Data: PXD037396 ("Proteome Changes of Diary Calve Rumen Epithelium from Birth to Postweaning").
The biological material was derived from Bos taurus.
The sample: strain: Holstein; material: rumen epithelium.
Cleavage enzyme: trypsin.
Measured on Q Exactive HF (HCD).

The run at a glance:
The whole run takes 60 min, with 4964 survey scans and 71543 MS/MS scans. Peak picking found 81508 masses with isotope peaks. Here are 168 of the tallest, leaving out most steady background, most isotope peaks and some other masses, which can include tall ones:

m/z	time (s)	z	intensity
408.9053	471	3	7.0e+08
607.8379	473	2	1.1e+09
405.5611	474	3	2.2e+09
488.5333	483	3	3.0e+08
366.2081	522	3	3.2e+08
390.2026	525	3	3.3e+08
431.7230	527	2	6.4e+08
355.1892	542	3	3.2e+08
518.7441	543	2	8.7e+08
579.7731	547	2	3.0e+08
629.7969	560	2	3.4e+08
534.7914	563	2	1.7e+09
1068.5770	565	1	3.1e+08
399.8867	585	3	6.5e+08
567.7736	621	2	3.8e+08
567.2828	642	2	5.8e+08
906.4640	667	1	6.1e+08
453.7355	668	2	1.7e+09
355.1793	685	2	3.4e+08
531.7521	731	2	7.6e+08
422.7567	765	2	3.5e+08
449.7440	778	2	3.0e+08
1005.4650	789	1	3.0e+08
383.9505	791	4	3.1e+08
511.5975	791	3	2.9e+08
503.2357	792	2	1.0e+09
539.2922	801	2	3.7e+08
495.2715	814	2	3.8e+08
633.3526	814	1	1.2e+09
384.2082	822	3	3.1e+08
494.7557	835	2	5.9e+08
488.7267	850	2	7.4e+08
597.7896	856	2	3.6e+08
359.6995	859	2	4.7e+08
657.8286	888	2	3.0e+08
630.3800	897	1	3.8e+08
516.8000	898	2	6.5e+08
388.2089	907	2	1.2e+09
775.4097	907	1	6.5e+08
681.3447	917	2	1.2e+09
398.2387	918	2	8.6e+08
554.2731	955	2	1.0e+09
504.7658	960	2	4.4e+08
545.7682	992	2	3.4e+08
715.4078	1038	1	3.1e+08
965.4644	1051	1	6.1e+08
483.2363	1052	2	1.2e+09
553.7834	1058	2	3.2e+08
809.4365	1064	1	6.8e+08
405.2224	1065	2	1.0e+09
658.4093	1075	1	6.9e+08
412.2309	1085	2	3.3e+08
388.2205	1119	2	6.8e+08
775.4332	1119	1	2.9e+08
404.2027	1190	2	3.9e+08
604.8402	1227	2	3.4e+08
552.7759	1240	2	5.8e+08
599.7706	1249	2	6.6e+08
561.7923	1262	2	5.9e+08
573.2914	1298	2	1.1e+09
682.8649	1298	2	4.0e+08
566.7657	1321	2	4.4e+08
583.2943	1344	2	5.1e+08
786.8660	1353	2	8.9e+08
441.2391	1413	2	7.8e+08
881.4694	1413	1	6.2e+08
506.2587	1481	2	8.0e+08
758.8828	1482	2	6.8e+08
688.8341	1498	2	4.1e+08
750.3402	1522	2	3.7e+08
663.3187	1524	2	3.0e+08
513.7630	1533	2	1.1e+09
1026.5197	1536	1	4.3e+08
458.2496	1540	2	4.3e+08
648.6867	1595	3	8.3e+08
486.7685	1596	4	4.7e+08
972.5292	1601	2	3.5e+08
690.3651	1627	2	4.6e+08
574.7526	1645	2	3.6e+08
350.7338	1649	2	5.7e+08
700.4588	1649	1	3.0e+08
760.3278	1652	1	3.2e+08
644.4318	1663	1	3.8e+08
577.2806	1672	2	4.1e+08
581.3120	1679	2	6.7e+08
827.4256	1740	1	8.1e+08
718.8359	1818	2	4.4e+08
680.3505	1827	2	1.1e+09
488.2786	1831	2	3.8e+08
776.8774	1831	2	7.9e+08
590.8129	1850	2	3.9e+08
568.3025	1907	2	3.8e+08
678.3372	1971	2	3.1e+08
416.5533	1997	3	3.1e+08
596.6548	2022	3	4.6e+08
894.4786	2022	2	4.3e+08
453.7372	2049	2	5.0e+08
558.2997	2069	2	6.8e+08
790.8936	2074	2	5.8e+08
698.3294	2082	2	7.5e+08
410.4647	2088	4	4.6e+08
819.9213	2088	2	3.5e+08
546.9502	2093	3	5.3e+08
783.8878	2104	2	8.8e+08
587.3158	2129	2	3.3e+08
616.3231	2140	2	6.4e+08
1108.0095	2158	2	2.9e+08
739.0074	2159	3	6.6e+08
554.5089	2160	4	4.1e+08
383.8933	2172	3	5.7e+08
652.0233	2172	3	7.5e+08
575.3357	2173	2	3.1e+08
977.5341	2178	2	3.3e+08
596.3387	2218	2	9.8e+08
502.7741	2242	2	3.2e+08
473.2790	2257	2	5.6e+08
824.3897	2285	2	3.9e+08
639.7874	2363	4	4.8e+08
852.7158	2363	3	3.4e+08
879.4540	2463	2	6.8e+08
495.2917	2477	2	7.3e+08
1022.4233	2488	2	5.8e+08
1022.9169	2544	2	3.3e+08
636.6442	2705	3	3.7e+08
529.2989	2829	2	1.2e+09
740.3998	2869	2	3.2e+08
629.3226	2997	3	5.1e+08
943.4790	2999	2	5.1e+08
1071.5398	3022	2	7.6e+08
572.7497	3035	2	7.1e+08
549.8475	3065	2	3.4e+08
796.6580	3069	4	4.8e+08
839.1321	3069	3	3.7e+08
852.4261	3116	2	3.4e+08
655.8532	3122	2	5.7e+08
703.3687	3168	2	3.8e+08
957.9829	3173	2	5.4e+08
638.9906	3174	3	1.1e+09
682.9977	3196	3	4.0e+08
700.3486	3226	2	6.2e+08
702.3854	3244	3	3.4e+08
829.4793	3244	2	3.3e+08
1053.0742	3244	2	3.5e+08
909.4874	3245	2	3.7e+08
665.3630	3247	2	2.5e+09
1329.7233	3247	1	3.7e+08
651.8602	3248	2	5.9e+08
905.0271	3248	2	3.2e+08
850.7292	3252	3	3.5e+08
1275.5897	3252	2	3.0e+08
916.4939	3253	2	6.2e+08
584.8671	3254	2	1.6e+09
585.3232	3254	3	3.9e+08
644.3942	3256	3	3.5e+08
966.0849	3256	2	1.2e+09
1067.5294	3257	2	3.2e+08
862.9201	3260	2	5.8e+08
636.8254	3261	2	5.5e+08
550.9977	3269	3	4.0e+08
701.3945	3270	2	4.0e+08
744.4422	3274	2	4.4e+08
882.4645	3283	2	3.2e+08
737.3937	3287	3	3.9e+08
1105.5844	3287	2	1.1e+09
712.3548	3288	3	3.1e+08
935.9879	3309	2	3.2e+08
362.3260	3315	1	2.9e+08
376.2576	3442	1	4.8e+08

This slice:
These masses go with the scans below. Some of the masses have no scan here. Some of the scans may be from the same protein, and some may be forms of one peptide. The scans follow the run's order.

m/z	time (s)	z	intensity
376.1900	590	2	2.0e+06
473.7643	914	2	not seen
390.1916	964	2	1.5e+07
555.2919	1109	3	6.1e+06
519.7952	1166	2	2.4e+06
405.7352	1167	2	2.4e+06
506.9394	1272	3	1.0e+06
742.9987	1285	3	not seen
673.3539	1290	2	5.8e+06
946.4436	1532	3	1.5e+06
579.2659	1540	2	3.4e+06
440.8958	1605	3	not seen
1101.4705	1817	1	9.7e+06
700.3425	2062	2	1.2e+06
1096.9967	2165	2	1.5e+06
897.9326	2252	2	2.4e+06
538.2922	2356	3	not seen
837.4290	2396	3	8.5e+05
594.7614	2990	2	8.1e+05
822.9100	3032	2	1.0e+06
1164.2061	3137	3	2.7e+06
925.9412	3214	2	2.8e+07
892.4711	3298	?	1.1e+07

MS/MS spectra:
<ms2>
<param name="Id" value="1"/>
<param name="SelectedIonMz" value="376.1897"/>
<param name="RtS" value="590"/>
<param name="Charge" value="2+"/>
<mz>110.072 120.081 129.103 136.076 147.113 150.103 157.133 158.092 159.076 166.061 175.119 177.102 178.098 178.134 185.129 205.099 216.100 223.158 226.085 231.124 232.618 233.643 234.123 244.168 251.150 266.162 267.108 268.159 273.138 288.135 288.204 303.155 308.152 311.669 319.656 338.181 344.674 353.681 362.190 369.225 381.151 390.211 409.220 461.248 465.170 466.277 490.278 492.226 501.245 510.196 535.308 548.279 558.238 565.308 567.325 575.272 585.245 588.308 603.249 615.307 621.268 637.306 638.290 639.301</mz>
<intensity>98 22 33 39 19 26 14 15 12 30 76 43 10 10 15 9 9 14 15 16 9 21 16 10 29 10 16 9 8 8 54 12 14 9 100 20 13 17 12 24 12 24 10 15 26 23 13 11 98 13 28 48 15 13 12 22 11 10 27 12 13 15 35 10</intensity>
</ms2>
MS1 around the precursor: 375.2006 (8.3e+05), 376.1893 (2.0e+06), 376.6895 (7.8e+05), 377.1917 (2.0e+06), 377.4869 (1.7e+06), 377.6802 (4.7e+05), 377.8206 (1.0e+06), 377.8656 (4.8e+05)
Matches:
1) GEGVAYR - leaning, 65%
From: Myoferlin (MYOF, F1N3I4), if the peptide is right
Ions assigned: 136.076 [immonium Y], 158.092 [y1-NH3], 159.076 [a2], 175.119 [y1], 216.100 [a3], 226.085 [b3-H2O], 338.181 [y2], 409.220 [y3], 490.278 [y4-H2O], 548.279 [y5-NH3], 565.308 [y5]

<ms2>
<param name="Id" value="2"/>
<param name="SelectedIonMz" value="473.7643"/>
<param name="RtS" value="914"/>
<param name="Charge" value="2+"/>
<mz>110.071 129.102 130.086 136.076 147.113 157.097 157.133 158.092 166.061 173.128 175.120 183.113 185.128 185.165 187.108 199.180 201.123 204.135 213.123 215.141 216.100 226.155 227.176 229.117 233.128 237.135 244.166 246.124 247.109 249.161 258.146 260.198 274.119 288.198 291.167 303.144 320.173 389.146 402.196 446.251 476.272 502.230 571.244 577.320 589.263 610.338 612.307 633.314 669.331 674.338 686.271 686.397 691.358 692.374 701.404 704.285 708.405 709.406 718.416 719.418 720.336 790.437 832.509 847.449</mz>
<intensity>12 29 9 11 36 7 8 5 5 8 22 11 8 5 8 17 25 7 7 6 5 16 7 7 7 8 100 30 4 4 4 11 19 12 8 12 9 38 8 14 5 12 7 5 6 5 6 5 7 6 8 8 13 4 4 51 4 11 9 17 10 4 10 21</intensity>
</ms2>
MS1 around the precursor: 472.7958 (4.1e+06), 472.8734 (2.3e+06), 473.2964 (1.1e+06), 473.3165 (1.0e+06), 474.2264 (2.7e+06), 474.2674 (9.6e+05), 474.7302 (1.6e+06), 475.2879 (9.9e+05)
Matches:
1) VGVNTSLEK - confident, 99%
From: TRPM8 channel-associated factor 2 (TCAF2, A6QLU7)
Ions assigned: 129.102 [a2], 130.086 [y1-NH3], 147.113 [y1], 157.097 [b2], 258.146 [y2-H2O], 476.272 [y4], 577.320 [y5], 674.338 [y6-NH3], 691.358 [y6], 790.437 [y7], 847.449 [y8]

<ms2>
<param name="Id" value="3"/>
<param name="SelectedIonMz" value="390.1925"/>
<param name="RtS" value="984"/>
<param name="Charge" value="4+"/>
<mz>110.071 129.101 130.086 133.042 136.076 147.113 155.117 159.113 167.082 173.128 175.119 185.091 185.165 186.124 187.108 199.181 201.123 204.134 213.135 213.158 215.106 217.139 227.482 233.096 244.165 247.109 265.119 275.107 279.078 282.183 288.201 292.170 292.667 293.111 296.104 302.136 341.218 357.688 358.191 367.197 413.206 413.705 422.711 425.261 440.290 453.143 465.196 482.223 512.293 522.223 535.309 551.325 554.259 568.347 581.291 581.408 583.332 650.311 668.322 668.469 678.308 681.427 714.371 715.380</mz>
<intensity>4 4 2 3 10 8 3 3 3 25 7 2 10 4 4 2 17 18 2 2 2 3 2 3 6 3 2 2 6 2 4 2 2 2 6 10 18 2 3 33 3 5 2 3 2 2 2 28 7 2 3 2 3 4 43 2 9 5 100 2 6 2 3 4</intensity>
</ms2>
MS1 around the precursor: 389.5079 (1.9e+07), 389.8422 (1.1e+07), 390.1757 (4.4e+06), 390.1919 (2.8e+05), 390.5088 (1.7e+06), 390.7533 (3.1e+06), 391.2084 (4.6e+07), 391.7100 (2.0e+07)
Matches: unassigned

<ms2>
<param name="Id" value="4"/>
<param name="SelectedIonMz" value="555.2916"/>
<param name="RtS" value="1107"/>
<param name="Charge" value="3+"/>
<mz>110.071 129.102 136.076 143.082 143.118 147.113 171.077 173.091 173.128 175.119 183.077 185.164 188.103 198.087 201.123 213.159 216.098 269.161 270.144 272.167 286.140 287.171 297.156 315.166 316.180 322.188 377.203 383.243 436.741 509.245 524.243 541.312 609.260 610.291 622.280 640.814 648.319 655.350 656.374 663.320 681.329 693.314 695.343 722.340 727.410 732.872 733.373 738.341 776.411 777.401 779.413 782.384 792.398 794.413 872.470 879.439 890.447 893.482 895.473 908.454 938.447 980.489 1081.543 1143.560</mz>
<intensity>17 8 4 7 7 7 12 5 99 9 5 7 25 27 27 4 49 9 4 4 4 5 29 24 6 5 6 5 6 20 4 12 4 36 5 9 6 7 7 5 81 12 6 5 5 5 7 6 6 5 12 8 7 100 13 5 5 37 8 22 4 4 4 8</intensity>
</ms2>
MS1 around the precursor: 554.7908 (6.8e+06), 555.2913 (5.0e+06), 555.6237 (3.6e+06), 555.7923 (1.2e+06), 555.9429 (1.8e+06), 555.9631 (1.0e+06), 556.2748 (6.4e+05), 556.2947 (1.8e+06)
Matches:
1) KADSYGAVPELKEEK - fairly confident, 90%
From: Hydroxysteroid dehydrogenase-like protein 2 (HSDL2, A4FUZ6)
Ions assigned: 129.102 [y1-H2O], 136.076 [immonium Y], 147.113 [y1], 287.171 [a3], 297.156 [b3-H2O], 315.166 [b3], 436.741 [y7²⁺], 622.280 [b6], 693.314 [b7], 732.872 [y13²⁺], 733.373 [y13²⁺ M+1], 792.398 [b8], 872.470 [y7]
Looks chimeric with: EAGLDVTTSHNPATPR (3+), giving 175.119 [y1], 541.312 [y5], 655.350 [y6], 879.439 [y8], 980.489 [y9], 1081.543 [y10]

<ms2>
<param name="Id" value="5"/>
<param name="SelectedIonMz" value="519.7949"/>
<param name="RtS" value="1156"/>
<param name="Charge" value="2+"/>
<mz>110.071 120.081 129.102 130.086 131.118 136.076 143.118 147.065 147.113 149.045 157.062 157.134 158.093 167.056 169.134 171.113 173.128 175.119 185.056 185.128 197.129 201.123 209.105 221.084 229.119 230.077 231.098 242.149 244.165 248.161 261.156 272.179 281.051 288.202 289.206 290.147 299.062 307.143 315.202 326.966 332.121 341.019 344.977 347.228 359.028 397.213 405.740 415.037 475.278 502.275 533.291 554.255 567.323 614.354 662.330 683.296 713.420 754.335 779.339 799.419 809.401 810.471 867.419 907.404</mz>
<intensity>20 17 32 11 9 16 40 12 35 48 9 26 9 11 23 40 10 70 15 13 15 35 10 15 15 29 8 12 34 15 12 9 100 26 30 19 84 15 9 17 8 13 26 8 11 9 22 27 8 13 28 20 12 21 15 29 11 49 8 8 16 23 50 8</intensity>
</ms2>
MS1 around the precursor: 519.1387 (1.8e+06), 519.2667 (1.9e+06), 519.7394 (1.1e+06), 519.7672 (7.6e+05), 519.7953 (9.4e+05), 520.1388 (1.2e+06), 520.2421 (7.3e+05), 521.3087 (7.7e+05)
Matches:
1) VEPVEAVAPK - confident, 99%
From: a variant or close relative of Poly [ADP-ribose] polymerase 1 (PARP1, P18493)
Ions assigned: 129.102 [y1-H2O], 130.086 [y1-NH3], 147.113 [y1], 201.123 [a2], 229.119 [b2], 244.165 [y2], 315.202 [y3], 405.740 [y8²⁺], 614.354 [y6], 713.420 [y7], 810.471 [y8]
Looks chimeric with: AVLAESYER (2+), giving 171.113 [b2], 175.119 [y1], 554.255 [y4], 683.296 [y5], 754.335 [y6], 867.419 [y7]

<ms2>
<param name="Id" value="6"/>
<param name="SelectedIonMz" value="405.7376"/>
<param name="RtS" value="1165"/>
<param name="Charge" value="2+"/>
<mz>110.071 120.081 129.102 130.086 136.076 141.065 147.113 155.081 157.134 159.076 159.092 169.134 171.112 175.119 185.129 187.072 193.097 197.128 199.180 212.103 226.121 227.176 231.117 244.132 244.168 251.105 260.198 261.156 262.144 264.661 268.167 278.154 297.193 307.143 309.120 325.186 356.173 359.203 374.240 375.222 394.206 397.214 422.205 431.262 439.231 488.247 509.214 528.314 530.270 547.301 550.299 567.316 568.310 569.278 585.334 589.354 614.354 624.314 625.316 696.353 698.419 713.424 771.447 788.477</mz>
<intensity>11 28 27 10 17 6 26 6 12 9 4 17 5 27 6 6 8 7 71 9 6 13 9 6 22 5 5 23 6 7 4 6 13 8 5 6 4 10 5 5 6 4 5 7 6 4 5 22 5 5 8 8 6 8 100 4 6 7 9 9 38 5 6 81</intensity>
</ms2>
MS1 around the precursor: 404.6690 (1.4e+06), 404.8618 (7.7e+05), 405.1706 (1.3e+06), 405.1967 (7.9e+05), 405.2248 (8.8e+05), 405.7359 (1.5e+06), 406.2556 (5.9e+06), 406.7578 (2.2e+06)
Compared with scan 5, the neutral mass is about 228.11 Da lighter. The two peak together, so the shorter may have broken off the longer in the ion source. Recurring here: scan 5's y1, y2, y6 and y7.
Matches:
1) PVEAVAPK - leaning, 70%
From: a variant or close relative of Poly [ADP-ribose] polymerase 1 (PARP1, P18493), if the peptide is right
Ions assigned: 129.102 [y1-H2O], 130.086 [y1-NH3], 147.113 [y1], 169.134 [a2], 197.128 [b2], 244.168 [y2], 297.193 [y3-H2O], 397.214 [b4], 567.316 [b6], 614.354 [y6], 713.424 [y7]

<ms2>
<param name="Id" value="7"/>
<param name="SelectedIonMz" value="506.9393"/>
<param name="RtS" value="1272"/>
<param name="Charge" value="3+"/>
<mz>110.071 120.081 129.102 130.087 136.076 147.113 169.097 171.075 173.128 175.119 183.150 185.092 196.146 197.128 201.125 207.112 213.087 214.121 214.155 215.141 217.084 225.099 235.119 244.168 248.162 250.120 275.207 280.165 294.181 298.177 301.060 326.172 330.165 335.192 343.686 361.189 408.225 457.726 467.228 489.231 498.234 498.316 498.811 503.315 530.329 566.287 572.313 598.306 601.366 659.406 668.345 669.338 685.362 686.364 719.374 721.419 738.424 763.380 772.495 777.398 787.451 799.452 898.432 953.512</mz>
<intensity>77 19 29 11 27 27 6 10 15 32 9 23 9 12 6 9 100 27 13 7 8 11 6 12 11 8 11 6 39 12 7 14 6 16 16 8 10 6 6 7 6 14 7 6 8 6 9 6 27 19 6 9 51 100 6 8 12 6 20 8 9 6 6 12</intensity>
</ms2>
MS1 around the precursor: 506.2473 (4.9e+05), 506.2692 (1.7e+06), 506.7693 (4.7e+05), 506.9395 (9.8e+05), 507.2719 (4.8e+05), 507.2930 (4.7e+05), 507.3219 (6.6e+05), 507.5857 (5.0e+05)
Matches:
1) HSELVNTHAELLR - confident, 99%
From: Huntingtin-interacting protein 1-related protein (HIP1R, A0AAA9TRR7)
Ions assigned: 110.071 [immonium H], 175.119 [y1], 225.099 [b2], 467.228 [b4], 530.329 [y4], 566.287 [b5], 601.366 [y5], 738.424 [y6], 763.380 [b7-H2O], 953.512 [y8]

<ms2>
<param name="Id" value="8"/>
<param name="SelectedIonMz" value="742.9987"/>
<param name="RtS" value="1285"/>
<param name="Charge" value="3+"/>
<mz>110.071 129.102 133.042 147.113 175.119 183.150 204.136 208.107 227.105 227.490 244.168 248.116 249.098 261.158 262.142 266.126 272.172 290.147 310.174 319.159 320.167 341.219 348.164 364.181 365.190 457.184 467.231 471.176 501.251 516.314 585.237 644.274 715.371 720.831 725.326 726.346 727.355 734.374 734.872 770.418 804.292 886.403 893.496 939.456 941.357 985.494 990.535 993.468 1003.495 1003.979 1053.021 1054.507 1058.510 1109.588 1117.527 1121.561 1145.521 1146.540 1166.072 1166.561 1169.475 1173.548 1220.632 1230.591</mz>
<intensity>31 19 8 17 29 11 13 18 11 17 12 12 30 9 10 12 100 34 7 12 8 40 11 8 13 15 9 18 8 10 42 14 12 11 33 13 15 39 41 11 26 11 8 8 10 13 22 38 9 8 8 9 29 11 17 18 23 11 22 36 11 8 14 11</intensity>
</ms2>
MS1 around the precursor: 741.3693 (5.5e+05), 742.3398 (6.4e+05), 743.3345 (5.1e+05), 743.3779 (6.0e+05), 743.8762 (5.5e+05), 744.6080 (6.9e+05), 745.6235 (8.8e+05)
Matches:
1) RNDEEC(cam)HLDPTGTYTQYK - fairly confident, 90%
From: Integrin beta (ITGB4, E1B864)
Ions assigned: 110.071 [immonium H], 129.102 [y1-H2O], 133.042 [immonium C(cam)], 147.113 [y1], 310.174 [y2], 471.176 [b7²⁺], 585.237 [b9²⁺], 644.274 [b5], 804.292 [b6], 941.357 [b7], 1058.510 [y9], 1169.475 [b9], 1173.548 [y10]

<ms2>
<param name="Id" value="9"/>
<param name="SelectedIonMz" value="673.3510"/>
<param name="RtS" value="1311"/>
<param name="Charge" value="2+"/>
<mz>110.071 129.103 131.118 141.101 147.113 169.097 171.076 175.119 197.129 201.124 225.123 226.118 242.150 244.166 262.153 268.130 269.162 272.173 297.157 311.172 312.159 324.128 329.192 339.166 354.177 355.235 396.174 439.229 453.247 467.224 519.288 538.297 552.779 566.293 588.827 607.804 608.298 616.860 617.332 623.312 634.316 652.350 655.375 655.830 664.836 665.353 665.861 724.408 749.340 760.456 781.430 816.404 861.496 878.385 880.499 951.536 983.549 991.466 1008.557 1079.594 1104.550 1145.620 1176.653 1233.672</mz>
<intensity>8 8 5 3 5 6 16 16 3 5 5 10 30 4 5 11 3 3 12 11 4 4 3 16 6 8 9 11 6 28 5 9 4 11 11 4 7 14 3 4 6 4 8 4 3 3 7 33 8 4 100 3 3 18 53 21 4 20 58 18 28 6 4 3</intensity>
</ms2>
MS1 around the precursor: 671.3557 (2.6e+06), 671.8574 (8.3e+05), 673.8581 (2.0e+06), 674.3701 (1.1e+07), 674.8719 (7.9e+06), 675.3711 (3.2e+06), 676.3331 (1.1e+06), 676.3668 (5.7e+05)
Matches:
1) LQLLEDDKESR - confident, 99%
From: Poly [ADP-ribose] polymerase 1 (PARP1, P18493)
Ions assigned: 175.119 [y1], 225.123 [b2-NH3], 242.150 [b2], 262.153 [y2], 355.235 [b3], 519.288 [y4], 552.779 [y9²⁺], 607.804 [y10-H2O²⁺], 608.298 [y10-NH3²⁺], 634.316 [y5], 664.836 [parent-NH3²⁺], 749.340 [y6], 878.385 [y7], 991.466 [y8], 1104.550 [y9]

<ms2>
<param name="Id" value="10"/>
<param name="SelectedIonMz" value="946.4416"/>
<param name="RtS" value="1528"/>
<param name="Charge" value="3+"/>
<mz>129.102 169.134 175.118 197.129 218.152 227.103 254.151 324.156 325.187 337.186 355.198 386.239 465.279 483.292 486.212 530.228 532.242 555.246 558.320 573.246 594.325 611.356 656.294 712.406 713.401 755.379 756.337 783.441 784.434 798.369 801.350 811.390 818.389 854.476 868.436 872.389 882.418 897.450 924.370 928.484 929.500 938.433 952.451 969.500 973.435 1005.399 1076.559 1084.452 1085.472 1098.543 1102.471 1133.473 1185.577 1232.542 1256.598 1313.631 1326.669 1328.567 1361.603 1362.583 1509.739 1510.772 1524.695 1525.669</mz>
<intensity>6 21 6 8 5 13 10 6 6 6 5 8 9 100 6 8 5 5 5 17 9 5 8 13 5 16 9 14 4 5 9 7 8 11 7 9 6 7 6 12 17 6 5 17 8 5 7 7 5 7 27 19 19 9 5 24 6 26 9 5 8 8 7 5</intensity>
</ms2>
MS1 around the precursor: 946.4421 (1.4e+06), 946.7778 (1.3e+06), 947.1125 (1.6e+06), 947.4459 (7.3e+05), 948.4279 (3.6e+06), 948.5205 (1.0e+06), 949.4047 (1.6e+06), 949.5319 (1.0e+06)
Matches:
1) DKAEEPMATEPEPVGASEDAATQPPAAK - confident, 99%
From: Clustered mitochondria protein homolog (CLUH, A0A3Q1LJJ5)
Ions assigned: 129.102 [y1-H2O], 169.134 [PV-CO internal], 197.129 [PV internal], 218.152 [y2], 227.103 [b2-NH3], 254.151 [PVG internal], 324.156 [PEP internal], 325.187 [PVGA internal], 337.186 [PPAA internal], 386.239 [y4], 483.292 [y5], 530.228 [PMATE internal], 555.246 [b5-H2O], 573.246 [b5], 594.325 [y6-NH3], 611.356 [y6], 712.406 [y7], 755.379 [y16²⁺], 783.441 [y8], 801.350 [b7], 811.390 [y17-NH3²⁺], 854.476 [y9], 868.436 [y18²⁺], 872.389 [b8], 969.500 [y10], 973.435 [b9], 1084.452 [b10-H2O], 1098.543 [y11], 1102.471 [b10], 1185.577 [y12], 1256.598 [y13], 1313.631 [y14], 1328.567 [b12], 1509.739 [y16], 1524.695 [b14]

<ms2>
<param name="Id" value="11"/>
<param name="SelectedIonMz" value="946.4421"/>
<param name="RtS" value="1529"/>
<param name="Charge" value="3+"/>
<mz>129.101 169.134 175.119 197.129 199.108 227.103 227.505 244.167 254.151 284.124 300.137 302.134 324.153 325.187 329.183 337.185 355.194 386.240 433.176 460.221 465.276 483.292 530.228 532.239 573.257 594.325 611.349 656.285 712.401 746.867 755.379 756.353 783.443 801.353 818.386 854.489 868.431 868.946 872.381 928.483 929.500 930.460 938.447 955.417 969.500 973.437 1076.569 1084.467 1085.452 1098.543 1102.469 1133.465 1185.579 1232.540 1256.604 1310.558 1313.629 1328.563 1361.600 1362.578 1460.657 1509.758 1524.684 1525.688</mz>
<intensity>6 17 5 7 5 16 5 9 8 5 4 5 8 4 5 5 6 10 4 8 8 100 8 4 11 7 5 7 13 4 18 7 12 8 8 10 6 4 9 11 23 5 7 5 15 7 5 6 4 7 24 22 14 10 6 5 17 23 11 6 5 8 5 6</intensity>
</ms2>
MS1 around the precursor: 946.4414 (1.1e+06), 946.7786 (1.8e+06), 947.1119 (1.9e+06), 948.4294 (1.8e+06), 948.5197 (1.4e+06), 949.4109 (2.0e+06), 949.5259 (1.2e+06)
Same precursor as scan 10 and at about the same time. The peaks in common include scan 10's y10, y11, y12, y13, y14, y16, y16²⁺ and y18²⁺.
Matches:
1) DKAEEPMATEPEPVGASEDAATQPPAAK - confident, 99%
From: Clustered mitochondria protein homolog (CLUH, A0A3Q1LJJ5)
Ions assigned: 129.101 [y1-H2O], 169.134 [PV-CO internal], 197.129 [PV internal], 227.103 [b2-NH3], 254.151 [PVG internal], 284.124 [ATE-H2O internal], 300.137 [PMA internal], 302.134 [ATE internal], 324.153 [PEP internal], 325.187 [PVGA internal], 329.183 [KAE internal], 337.185 [PPAA internal], 386.240 [y4], 433.176 [MATE internal], 483.292 [y5], 530.228 [PMATE internal], 573.257 [b5], 594.325 [y6-NH3], 611.349 [y6], 656.285 [b12-NH3²⁺], 712.401 [y7], 746.867 [y16-NH3²⁺], 755.379 [y16²⁺], 783.443 [y8], 801.353 [b7], 854.489 [y9], 868.431 [y18²⁺], 872.381 [b8], 955.417 [b9-H2O], 969.500 [y10], 973.437 [b9], 1084.467 [b10-H2O], 1085.452 [b10-NH3], 1098.543 [y11], 1102.469 [b10], 1185.579 [y12], 1256.604 [y13], 1310.558 [b12-H2O], 1313.629 [y14], 1328.563 [b12], 1509.758 [y16], 1524.684 [b14], 1525.688 [b14 M+1]

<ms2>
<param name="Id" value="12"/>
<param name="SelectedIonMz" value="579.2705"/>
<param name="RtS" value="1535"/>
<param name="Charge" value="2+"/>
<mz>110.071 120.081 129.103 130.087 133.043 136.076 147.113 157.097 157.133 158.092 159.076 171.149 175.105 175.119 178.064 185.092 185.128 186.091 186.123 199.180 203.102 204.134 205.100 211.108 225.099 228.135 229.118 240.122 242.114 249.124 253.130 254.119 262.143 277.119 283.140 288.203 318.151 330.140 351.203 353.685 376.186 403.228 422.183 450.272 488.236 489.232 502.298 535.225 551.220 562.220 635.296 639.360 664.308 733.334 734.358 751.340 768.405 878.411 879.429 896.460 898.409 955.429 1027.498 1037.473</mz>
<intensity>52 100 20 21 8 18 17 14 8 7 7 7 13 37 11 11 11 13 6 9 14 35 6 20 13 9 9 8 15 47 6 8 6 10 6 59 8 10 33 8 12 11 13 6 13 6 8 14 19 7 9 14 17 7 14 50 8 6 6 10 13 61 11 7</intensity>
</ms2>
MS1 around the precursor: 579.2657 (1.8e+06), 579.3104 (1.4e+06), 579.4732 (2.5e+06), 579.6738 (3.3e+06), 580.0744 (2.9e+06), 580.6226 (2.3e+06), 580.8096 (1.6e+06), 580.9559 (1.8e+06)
Matches:
1) TTGFSLESC(cam)R - confident, 99%
From: Calpain-1 catalytic subunit (CAPN1, Q27970)
Ions assigned: 120.081 [immonium F], 133.043 [immonium C(cam)], 158.092 [y1-NH3], 175.105 [a2], 175.119 [y1], 185.092 [b2-H2O], 203.102 [b2], 242.114 [b3-H2O], 422.183 [y3], 551.220 [y4], 664.308 [y5], 733.334 [y6-H2O], 751.340 [y6], 898.409 [y7], 955.429 [y8]

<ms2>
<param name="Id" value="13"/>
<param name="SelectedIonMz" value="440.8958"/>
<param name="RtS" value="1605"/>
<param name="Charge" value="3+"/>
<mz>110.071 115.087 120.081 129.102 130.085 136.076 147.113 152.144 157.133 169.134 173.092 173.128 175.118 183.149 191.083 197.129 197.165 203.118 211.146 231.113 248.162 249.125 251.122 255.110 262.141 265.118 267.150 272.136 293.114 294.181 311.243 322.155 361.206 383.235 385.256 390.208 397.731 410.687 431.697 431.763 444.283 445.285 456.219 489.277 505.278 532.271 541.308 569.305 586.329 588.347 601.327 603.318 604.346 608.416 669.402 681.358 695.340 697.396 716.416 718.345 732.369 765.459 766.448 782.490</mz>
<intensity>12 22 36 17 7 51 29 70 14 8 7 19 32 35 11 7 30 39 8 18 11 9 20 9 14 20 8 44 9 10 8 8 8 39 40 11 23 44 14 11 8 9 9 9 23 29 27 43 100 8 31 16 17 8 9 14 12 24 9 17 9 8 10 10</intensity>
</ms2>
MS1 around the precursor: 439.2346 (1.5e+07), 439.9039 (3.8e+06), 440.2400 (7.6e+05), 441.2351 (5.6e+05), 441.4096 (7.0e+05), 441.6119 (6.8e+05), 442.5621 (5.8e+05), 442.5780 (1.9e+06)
Matches:
1) KVDLMMNVNTR - fairly confident, 90%
From: Hydroxysteroid dehydrogenase-like protein 2 (HSDL2, A4FUZ6)
Ions assigned: 175.118 [y1], 211.146 [b2-NH3], 390.208 [y3], 489.277 [y4], 569.305 [b5-H2O], 603.318 [y5]

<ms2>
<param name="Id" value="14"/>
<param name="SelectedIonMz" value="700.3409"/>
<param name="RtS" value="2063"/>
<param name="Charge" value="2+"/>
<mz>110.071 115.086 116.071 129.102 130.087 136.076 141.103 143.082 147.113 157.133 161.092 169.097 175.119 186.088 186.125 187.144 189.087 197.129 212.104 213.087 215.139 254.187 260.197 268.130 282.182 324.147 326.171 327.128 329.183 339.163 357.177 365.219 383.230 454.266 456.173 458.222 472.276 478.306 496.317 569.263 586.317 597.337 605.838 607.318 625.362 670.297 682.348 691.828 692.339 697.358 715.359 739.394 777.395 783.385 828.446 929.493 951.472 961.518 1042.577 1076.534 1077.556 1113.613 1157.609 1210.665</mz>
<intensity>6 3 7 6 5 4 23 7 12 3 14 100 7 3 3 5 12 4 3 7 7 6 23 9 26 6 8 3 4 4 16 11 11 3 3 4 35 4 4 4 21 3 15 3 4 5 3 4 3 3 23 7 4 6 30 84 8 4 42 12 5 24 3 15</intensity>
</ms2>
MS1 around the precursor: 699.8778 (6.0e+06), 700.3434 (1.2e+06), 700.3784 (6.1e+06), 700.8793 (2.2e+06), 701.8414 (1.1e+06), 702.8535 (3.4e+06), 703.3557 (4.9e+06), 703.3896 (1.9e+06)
Matches:
1) WHDALLLC(cam)ESR - fairly confident, 90%
From: C-type mannose receptor 2 (MRC2, A0A3Q1M5H7)
Ions assigned: 110.071 [immonium H], 175.119 [y1], 324.147 [b2], 691.828 [parent-NH3²⁺], 777.395 [y6], 961.518 [y8], 1076.534 [y9]
Looks chimeric with: STPAITLENPDIK (2+), giving 147.113 [y1], 189.087 [b2], 260.197 [y2], 357.177 [b4], 472.276 [y4], 586.317 [y5], 715.359 [y6], 828.446 [y7], 929.493 [y8], 1042.577 [y9], 1113.613 [y10], 1210.665 [y11]

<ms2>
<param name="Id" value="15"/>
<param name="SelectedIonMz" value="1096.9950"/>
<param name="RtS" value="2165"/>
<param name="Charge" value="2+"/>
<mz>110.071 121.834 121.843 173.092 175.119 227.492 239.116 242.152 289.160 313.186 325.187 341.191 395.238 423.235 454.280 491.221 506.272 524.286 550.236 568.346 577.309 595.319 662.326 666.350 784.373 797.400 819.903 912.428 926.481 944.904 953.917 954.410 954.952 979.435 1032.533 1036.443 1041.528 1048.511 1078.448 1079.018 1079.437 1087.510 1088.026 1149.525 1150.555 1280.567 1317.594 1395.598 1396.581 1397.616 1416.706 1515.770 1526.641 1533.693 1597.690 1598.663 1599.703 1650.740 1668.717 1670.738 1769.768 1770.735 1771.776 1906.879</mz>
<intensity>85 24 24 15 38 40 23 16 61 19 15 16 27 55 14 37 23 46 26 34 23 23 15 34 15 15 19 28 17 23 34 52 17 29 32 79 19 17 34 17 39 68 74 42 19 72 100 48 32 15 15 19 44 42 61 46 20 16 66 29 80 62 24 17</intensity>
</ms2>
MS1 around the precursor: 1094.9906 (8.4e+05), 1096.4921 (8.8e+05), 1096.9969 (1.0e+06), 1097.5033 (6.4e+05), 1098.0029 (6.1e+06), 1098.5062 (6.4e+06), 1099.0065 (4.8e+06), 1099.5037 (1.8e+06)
Matches:
1) TAIHTAAMDMLGGSGVESQC(cam)R picked at isotope +1 - confident, 99%
From: Hydroxysteroid dehydrogenase-like protein 2 (HSDL2, A4FUZ6)
Ions assigned: 110.071 [immonium H], 173.092 [b2], 175.119 [y1], 239.116 [HT internal], 395.238 [a4], 423.235 [b4], 506.272 [b5-H2O], 524.286 [b5], 550.236 [y4], 577.309 [b6-H2O], 595.319 [b6], 666.350 [b7], 797.400 [b8], 912.428 [b9], 944.904 [y18-H2O²⁺], 953.917 [y18²⁺], 954.410 [y18²⁺ M+1], 979.435 [y9], 1036.443 [y10], 1087.510 [parent-H2O²⁺], 1149.525 [y11], 1280.567 [y12], 1395.598 [y13], 1526.641 [y14], 1597.690 [y15], 1668.717 [y16], 1769.768 [y17]

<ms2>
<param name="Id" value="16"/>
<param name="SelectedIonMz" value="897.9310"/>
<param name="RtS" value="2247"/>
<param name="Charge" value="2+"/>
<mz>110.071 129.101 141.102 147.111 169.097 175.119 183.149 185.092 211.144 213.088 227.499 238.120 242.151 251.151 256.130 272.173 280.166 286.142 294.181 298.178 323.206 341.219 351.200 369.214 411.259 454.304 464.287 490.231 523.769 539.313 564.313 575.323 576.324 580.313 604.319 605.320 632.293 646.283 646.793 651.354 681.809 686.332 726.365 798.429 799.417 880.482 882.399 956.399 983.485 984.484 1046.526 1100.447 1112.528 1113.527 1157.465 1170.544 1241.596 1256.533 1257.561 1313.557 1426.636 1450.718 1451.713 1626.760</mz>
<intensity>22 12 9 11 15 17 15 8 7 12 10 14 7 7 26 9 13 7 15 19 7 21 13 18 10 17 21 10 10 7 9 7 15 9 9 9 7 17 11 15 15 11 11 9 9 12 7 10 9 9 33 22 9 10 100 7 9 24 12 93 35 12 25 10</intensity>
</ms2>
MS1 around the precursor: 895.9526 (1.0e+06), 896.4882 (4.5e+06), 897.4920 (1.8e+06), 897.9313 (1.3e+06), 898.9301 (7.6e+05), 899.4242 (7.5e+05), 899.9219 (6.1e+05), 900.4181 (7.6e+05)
Matches:
1) APSLLGVGGSGNMSMSSSR - confident, 99%
From: IF rod domain-containing protein (KRT42, A0A3Q1LSG0)
Ions assigned: 141.102 [a2], 169.097 [b2], 175.119 [y1], 185.092 [PS internal], 238.120 [b3-H2O], 256.130 [b3], 280.166 [PSL-H2O internal], 298.178 [PSL internal], 341.219 [a4], 351.200 [b4-H2O], 369.214 [b4], 411.259 [PSLL internal], 464.287 [b5-H2O], 539.313 [b6], 956.399 [y9], 1100.447 [y11], 1157.465 [y12], 1256.533 [y13], 1313.557 [y14], 1426.636 [y15], 1626.760 [y17]

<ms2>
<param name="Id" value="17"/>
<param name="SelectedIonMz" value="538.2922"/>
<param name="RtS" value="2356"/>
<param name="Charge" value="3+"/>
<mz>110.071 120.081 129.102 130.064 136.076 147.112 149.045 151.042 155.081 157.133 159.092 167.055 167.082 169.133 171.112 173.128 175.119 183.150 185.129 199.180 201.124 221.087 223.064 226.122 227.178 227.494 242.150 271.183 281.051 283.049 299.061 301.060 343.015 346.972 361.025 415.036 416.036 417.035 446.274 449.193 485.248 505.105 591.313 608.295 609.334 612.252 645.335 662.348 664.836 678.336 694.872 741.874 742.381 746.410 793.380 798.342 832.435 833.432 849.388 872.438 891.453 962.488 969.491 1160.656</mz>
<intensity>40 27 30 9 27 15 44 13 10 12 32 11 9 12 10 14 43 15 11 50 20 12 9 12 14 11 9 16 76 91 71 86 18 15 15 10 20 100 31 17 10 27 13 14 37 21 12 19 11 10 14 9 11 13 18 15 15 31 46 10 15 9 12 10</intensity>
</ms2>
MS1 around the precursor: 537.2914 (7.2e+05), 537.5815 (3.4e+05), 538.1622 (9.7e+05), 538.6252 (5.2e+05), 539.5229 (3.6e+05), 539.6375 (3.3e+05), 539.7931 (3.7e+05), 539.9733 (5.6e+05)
Matches:
1) IAMHPQVNIYSLAR - fairly confident, 90%
From: Fascin (FSCN1, Q3MHK9)
Ions assigned: 110.071 [immonium H], 136.076 [immonium Y], 157.133 [a2], 175.119 [y1], 185.129 [b2], 446.274 [y4], 609.334 [y5], 678.336 [b6], 741.874 [y13-NH3²⁺], 742.381 [y13-NH3²⁺ M+1], 891.453 [b8], 1160.656 [y10]

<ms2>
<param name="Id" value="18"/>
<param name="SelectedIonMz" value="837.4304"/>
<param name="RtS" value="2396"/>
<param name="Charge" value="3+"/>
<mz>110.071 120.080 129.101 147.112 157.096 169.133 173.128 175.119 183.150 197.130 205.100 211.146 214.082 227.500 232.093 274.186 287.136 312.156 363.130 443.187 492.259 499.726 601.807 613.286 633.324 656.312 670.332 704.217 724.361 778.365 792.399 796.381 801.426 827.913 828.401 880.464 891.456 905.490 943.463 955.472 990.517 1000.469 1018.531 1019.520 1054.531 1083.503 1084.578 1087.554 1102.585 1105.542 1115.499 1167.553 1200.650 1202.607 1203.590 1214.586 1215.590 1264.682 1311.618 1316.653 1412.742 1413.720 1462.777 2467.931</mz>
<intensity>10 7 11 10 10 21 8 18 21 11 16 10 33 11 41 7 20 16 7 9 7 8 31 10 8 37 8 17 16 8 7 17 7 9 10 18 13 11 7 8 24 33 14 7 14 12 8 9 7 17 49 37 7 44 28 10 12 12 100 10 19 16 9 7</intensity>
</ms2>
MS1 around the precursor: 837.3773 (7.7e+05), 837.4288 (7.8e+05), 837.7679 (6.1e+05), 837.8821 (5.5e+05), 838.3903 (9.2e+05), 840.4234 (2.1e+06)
Matches:
1) KVEITTETISLQPDSGVVESSYK - fairly confident, 90%
From: GPI-anchor transamidase (PIGK, Q3MHZ7)
Ions assigned: 129.101 [y1-H2O], 147.112 [y1], 211.146 [b2-NH3], 613.286 [y5], 796.381 [y15-NH3²⁺], 801.426 [b7], 891.456 [b17-NH3²⁺], 955.472 [y9], 1084.578 [b10-H2O], 1102.585 [b10], 1167.553 [y11]

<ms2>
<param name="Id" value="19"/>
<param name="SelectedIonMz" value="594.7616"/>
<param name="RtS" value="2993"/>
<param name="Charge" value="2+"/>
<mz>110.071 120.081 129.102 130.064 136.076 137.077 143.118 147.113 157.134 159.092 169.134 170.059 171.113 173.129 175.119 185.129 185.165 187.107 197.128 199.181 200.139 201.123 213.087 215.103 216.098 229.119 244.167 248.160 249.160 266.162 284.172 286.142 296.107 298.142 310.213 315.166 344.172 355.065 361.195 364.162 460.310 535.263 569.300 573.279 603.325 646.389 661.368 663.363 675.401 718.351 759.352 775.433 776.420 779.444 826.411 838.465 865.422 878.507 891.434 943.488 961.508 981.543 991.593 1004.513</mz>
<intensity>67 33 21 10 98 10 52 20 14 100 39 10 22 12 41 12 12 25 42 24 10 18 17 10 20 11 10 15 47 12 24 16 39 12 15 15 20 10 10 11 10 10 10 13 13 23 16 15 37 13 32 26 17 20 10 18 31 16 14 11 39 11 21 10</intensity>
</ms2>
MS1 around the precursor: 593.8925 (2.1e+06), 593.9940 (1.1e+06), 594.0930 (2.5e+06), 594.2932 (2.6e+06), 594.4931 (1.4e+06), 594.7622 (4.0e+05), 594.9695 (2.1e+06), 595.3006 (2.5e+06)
Matches:
1) C(cam)YFDIEWR - confident, 99%
From: Fascin (FSCN1, Q3MHK9)
Ions assigned: 120.081 [immonium F], 136.076 [immonium Y], 137.077 [immonium Y M+1], 159.092 [immonium W], 175.119 [y1], 296.107 [a2], 344.172 [y2-NH3], 361.195 [y2], 603.325 [y4], 718.351 [y5], 865.422 [y6]
Looks chimeric with: ALLDQLMGTAR (2+), giving 185.129 [b2], 535.263 [y5], 891.434 [y8], 943.488 [b9], 1004.513 [y9]

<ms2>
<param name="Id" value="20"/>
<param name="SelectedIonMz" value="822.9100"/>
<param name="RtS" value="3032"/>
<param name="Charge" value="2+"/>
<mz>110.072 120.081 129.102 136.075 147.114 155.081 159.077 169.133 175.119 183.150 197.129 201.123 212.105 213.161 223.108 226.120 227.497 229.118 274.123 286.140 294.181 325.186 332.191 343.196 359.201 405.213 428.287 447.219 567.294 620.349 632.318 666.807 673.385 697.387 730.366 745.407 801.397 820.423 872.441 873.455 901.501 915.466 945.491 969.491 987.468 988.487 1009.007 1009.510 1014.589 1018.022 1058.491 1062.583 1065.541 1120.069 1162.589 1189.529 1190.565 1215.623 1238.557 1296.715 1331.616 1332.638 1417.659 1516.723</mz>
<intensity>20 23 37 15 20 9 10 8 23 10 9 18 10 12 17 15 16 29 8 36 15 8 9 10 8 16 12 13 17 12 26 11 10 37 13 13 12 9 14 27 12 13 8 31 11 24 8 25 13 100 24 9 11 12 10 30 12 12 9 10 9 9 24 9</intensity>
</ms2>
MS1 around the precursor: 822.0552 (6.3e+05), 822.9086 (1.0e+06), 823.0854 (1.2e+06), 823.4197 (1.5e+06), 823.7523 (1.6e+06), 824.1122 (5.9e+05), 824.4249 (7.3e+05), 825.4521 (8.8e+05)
Matches:
1) KVDIMADAAYC(cam)IFK - confident, 99%
From: Hydroxysteroid dehydrogenase-like protein 2 (HSDL2, A4FUZ6)
Ions assigned: 120.081 [immonium F], 129.102 [y1-H2O], 136.075 [immonium Y], 147.114 [y1], 294.181 [y2], 325.186 [b3-H2O], 343.196 [b3], 567.294 [y4], 730.366 [y5], 801.397 [y6], 872.441 [y7], 915.466 [b9], 987.468 [y8], 1058.491 [y9], 1189.529 [y10], 1238.557 [b11], 1417.659 [y12], 1516.723 [y13]
Looks chimeric with: LDGFPPGRPSLDNLDQIC(cam)LPSR (3+), giving 175.119 [y1], 229.118 [b2], 286.140 [b3], 632.318 [y5], 745.407 [y6], 988.487 [y8], 1215.623 [y10]

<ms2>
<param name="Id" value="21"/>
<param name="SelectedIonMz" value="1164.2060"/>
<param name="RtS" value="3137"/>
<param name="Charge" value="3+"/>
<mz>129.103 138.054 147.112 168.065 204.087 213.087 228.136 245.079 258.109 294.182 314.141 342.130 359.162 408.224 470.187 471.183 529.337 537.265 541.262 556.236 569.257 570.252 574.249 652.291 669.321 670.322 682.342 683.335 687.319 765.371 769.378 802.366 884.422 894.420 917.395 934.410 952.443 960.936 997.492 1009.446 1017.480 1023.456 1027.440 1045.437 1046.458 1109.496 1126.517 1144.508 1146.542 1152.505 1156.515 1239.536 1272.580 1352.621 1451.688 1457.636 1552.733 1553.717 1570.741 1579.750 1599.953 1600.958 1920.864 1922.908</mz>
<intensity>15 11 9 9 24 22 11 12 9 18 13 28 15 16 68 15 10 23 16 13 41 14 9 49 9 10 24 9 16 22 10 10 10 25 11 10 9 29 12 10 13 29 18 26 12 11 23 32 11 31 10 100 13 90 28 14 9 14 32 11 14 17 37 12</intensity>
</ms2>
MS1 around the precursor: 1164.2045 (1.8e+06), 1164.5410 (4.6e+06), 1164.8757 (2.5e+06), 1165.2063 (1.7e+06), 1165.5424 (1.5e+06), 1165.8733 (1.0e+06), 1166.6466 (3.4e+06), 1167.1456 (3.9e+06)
Matches:
1) SAGTQELDDQVQANLPDEQVLSEEEIDENFK - confident, 99%
From: Calpain-1 catalytic subunit (CAPN1, Q27970)
Ions assigned: 129.103 [y1-H2O], 147.112 [y1], 213.087 [PD internal], 228.136 [QV internal], 258.109 [QE internal], 294.182 [y2], 342.130 [PDE internal], 408.224 [y3], 470.187 [PDEQ internal], 537.265 [y4], 556.236 [b6-H2O], 569.257 [PDEQV internal], 574.249 [b6], 652.291 [y5], 669.321 [b7-H2O], 682.342 [PDEQVL internal], 687.319 [b7], 765.371 [y6], 802.366 [b8], 894.420 [y7], 917.395 [b9], 960.936 [y16²⁺], 1017.480 [y17²⁺], 1023.456 [y8], 1027.440 [b10-H2O], 1045.437 [b10], 1126.517 [b11-H2O], 1144.508 [b11], 1152.505 [y9], 1239.536 [y10], 1272.580 [b12], 1352.621 [y11], 1451.688 [y12], 1457.636 [b14], 1552.733 [b15-H2O], 1553.717 [b15-NH3], 1570.741 [b15], 1579.750 [y13], 1920.864 [y16]

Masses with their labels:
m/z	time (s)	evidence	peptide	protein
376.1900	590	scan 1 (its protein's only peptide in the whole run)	GEGVAYR (uncertain)	MYOF, if the peptide is right (rests on one peptide)
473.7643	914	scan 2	VGVNTSLEK	TCAF2
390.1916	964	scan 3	not assigned	-
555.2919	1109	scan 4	KADSYGAVPELKEEK	HSDL2
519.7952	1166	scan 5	VEPVEAVAPK	a variant or close relative of PARP1
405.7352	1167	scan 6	PVEAVAPK (uncertain)	a variant or close relative of PARP1, if the peptide is right
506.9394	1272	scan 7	HSELVNTHAELLR	HIP1R
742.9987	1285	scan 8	RNDEEC(cam)HLDPTGTYTQYK	ITGB4
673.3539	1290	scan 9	LQLLEDDKESR	PARP1
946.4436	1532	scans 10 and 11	DKAEEPMATEPEPVGASEDAATQPPAAK	CLUH
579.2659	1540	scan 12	TTGFSLESC(cam)R	CAPN1
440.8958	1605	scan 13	KVDLMMNVNTR	HSDL2
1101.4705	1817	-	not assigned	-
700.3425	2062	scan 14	WHDALLLC(cam)ESR	MRC2
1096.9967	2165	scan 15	TAIHTAAMDMLGGSGVESQC(cam)R picked at isotope +1	HSDL2
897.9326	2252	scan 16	APSLLGVGGSGNMSMSSSR	KRT42
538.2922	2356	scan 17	IAMHPQVNIYSLAR	FSCN1
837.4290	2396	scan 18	KVEITTETISLQPDSGVVESSYK	PIGK
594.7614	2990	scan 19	C(cam)YFDIEWR	FSCN1
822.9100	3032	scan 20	KVDIMADAAYC(cam)IFK	HSDL2
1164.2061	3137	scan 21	SAGTQELDDQVQANLPDEQVLSEEEIDENFK	CAPN1
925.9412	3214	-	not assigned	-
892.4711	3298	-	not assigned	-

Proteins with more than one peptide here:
- Scans 4, 13, 15 and 20: 4 peptides of Hydroxysteroid dehydrogenase-like protein 2 (HSDL2, A4FUZ6). These scans cover residues 117-127, 199-233 and 284-298 of its 418 residues.
- Scans 5 and 9: 2 peptides of Poly [ADP-ribose] polymerase 1 (PARP1, P18493) or of its close relatives. Scan 6 may belong here too.
- Scans 12 and 21: 2 peptides of Calpain-1 catalytic subunit (CAPN1, Q27970). These scans cover residues 520-550 and 584-593 of its 716 residues.
- Scans 17 and 19: 2 peptides of Fascin (FSCN1, Q3MHK9). These scans cover residues 136-149 and 334-341 of its 493 residues.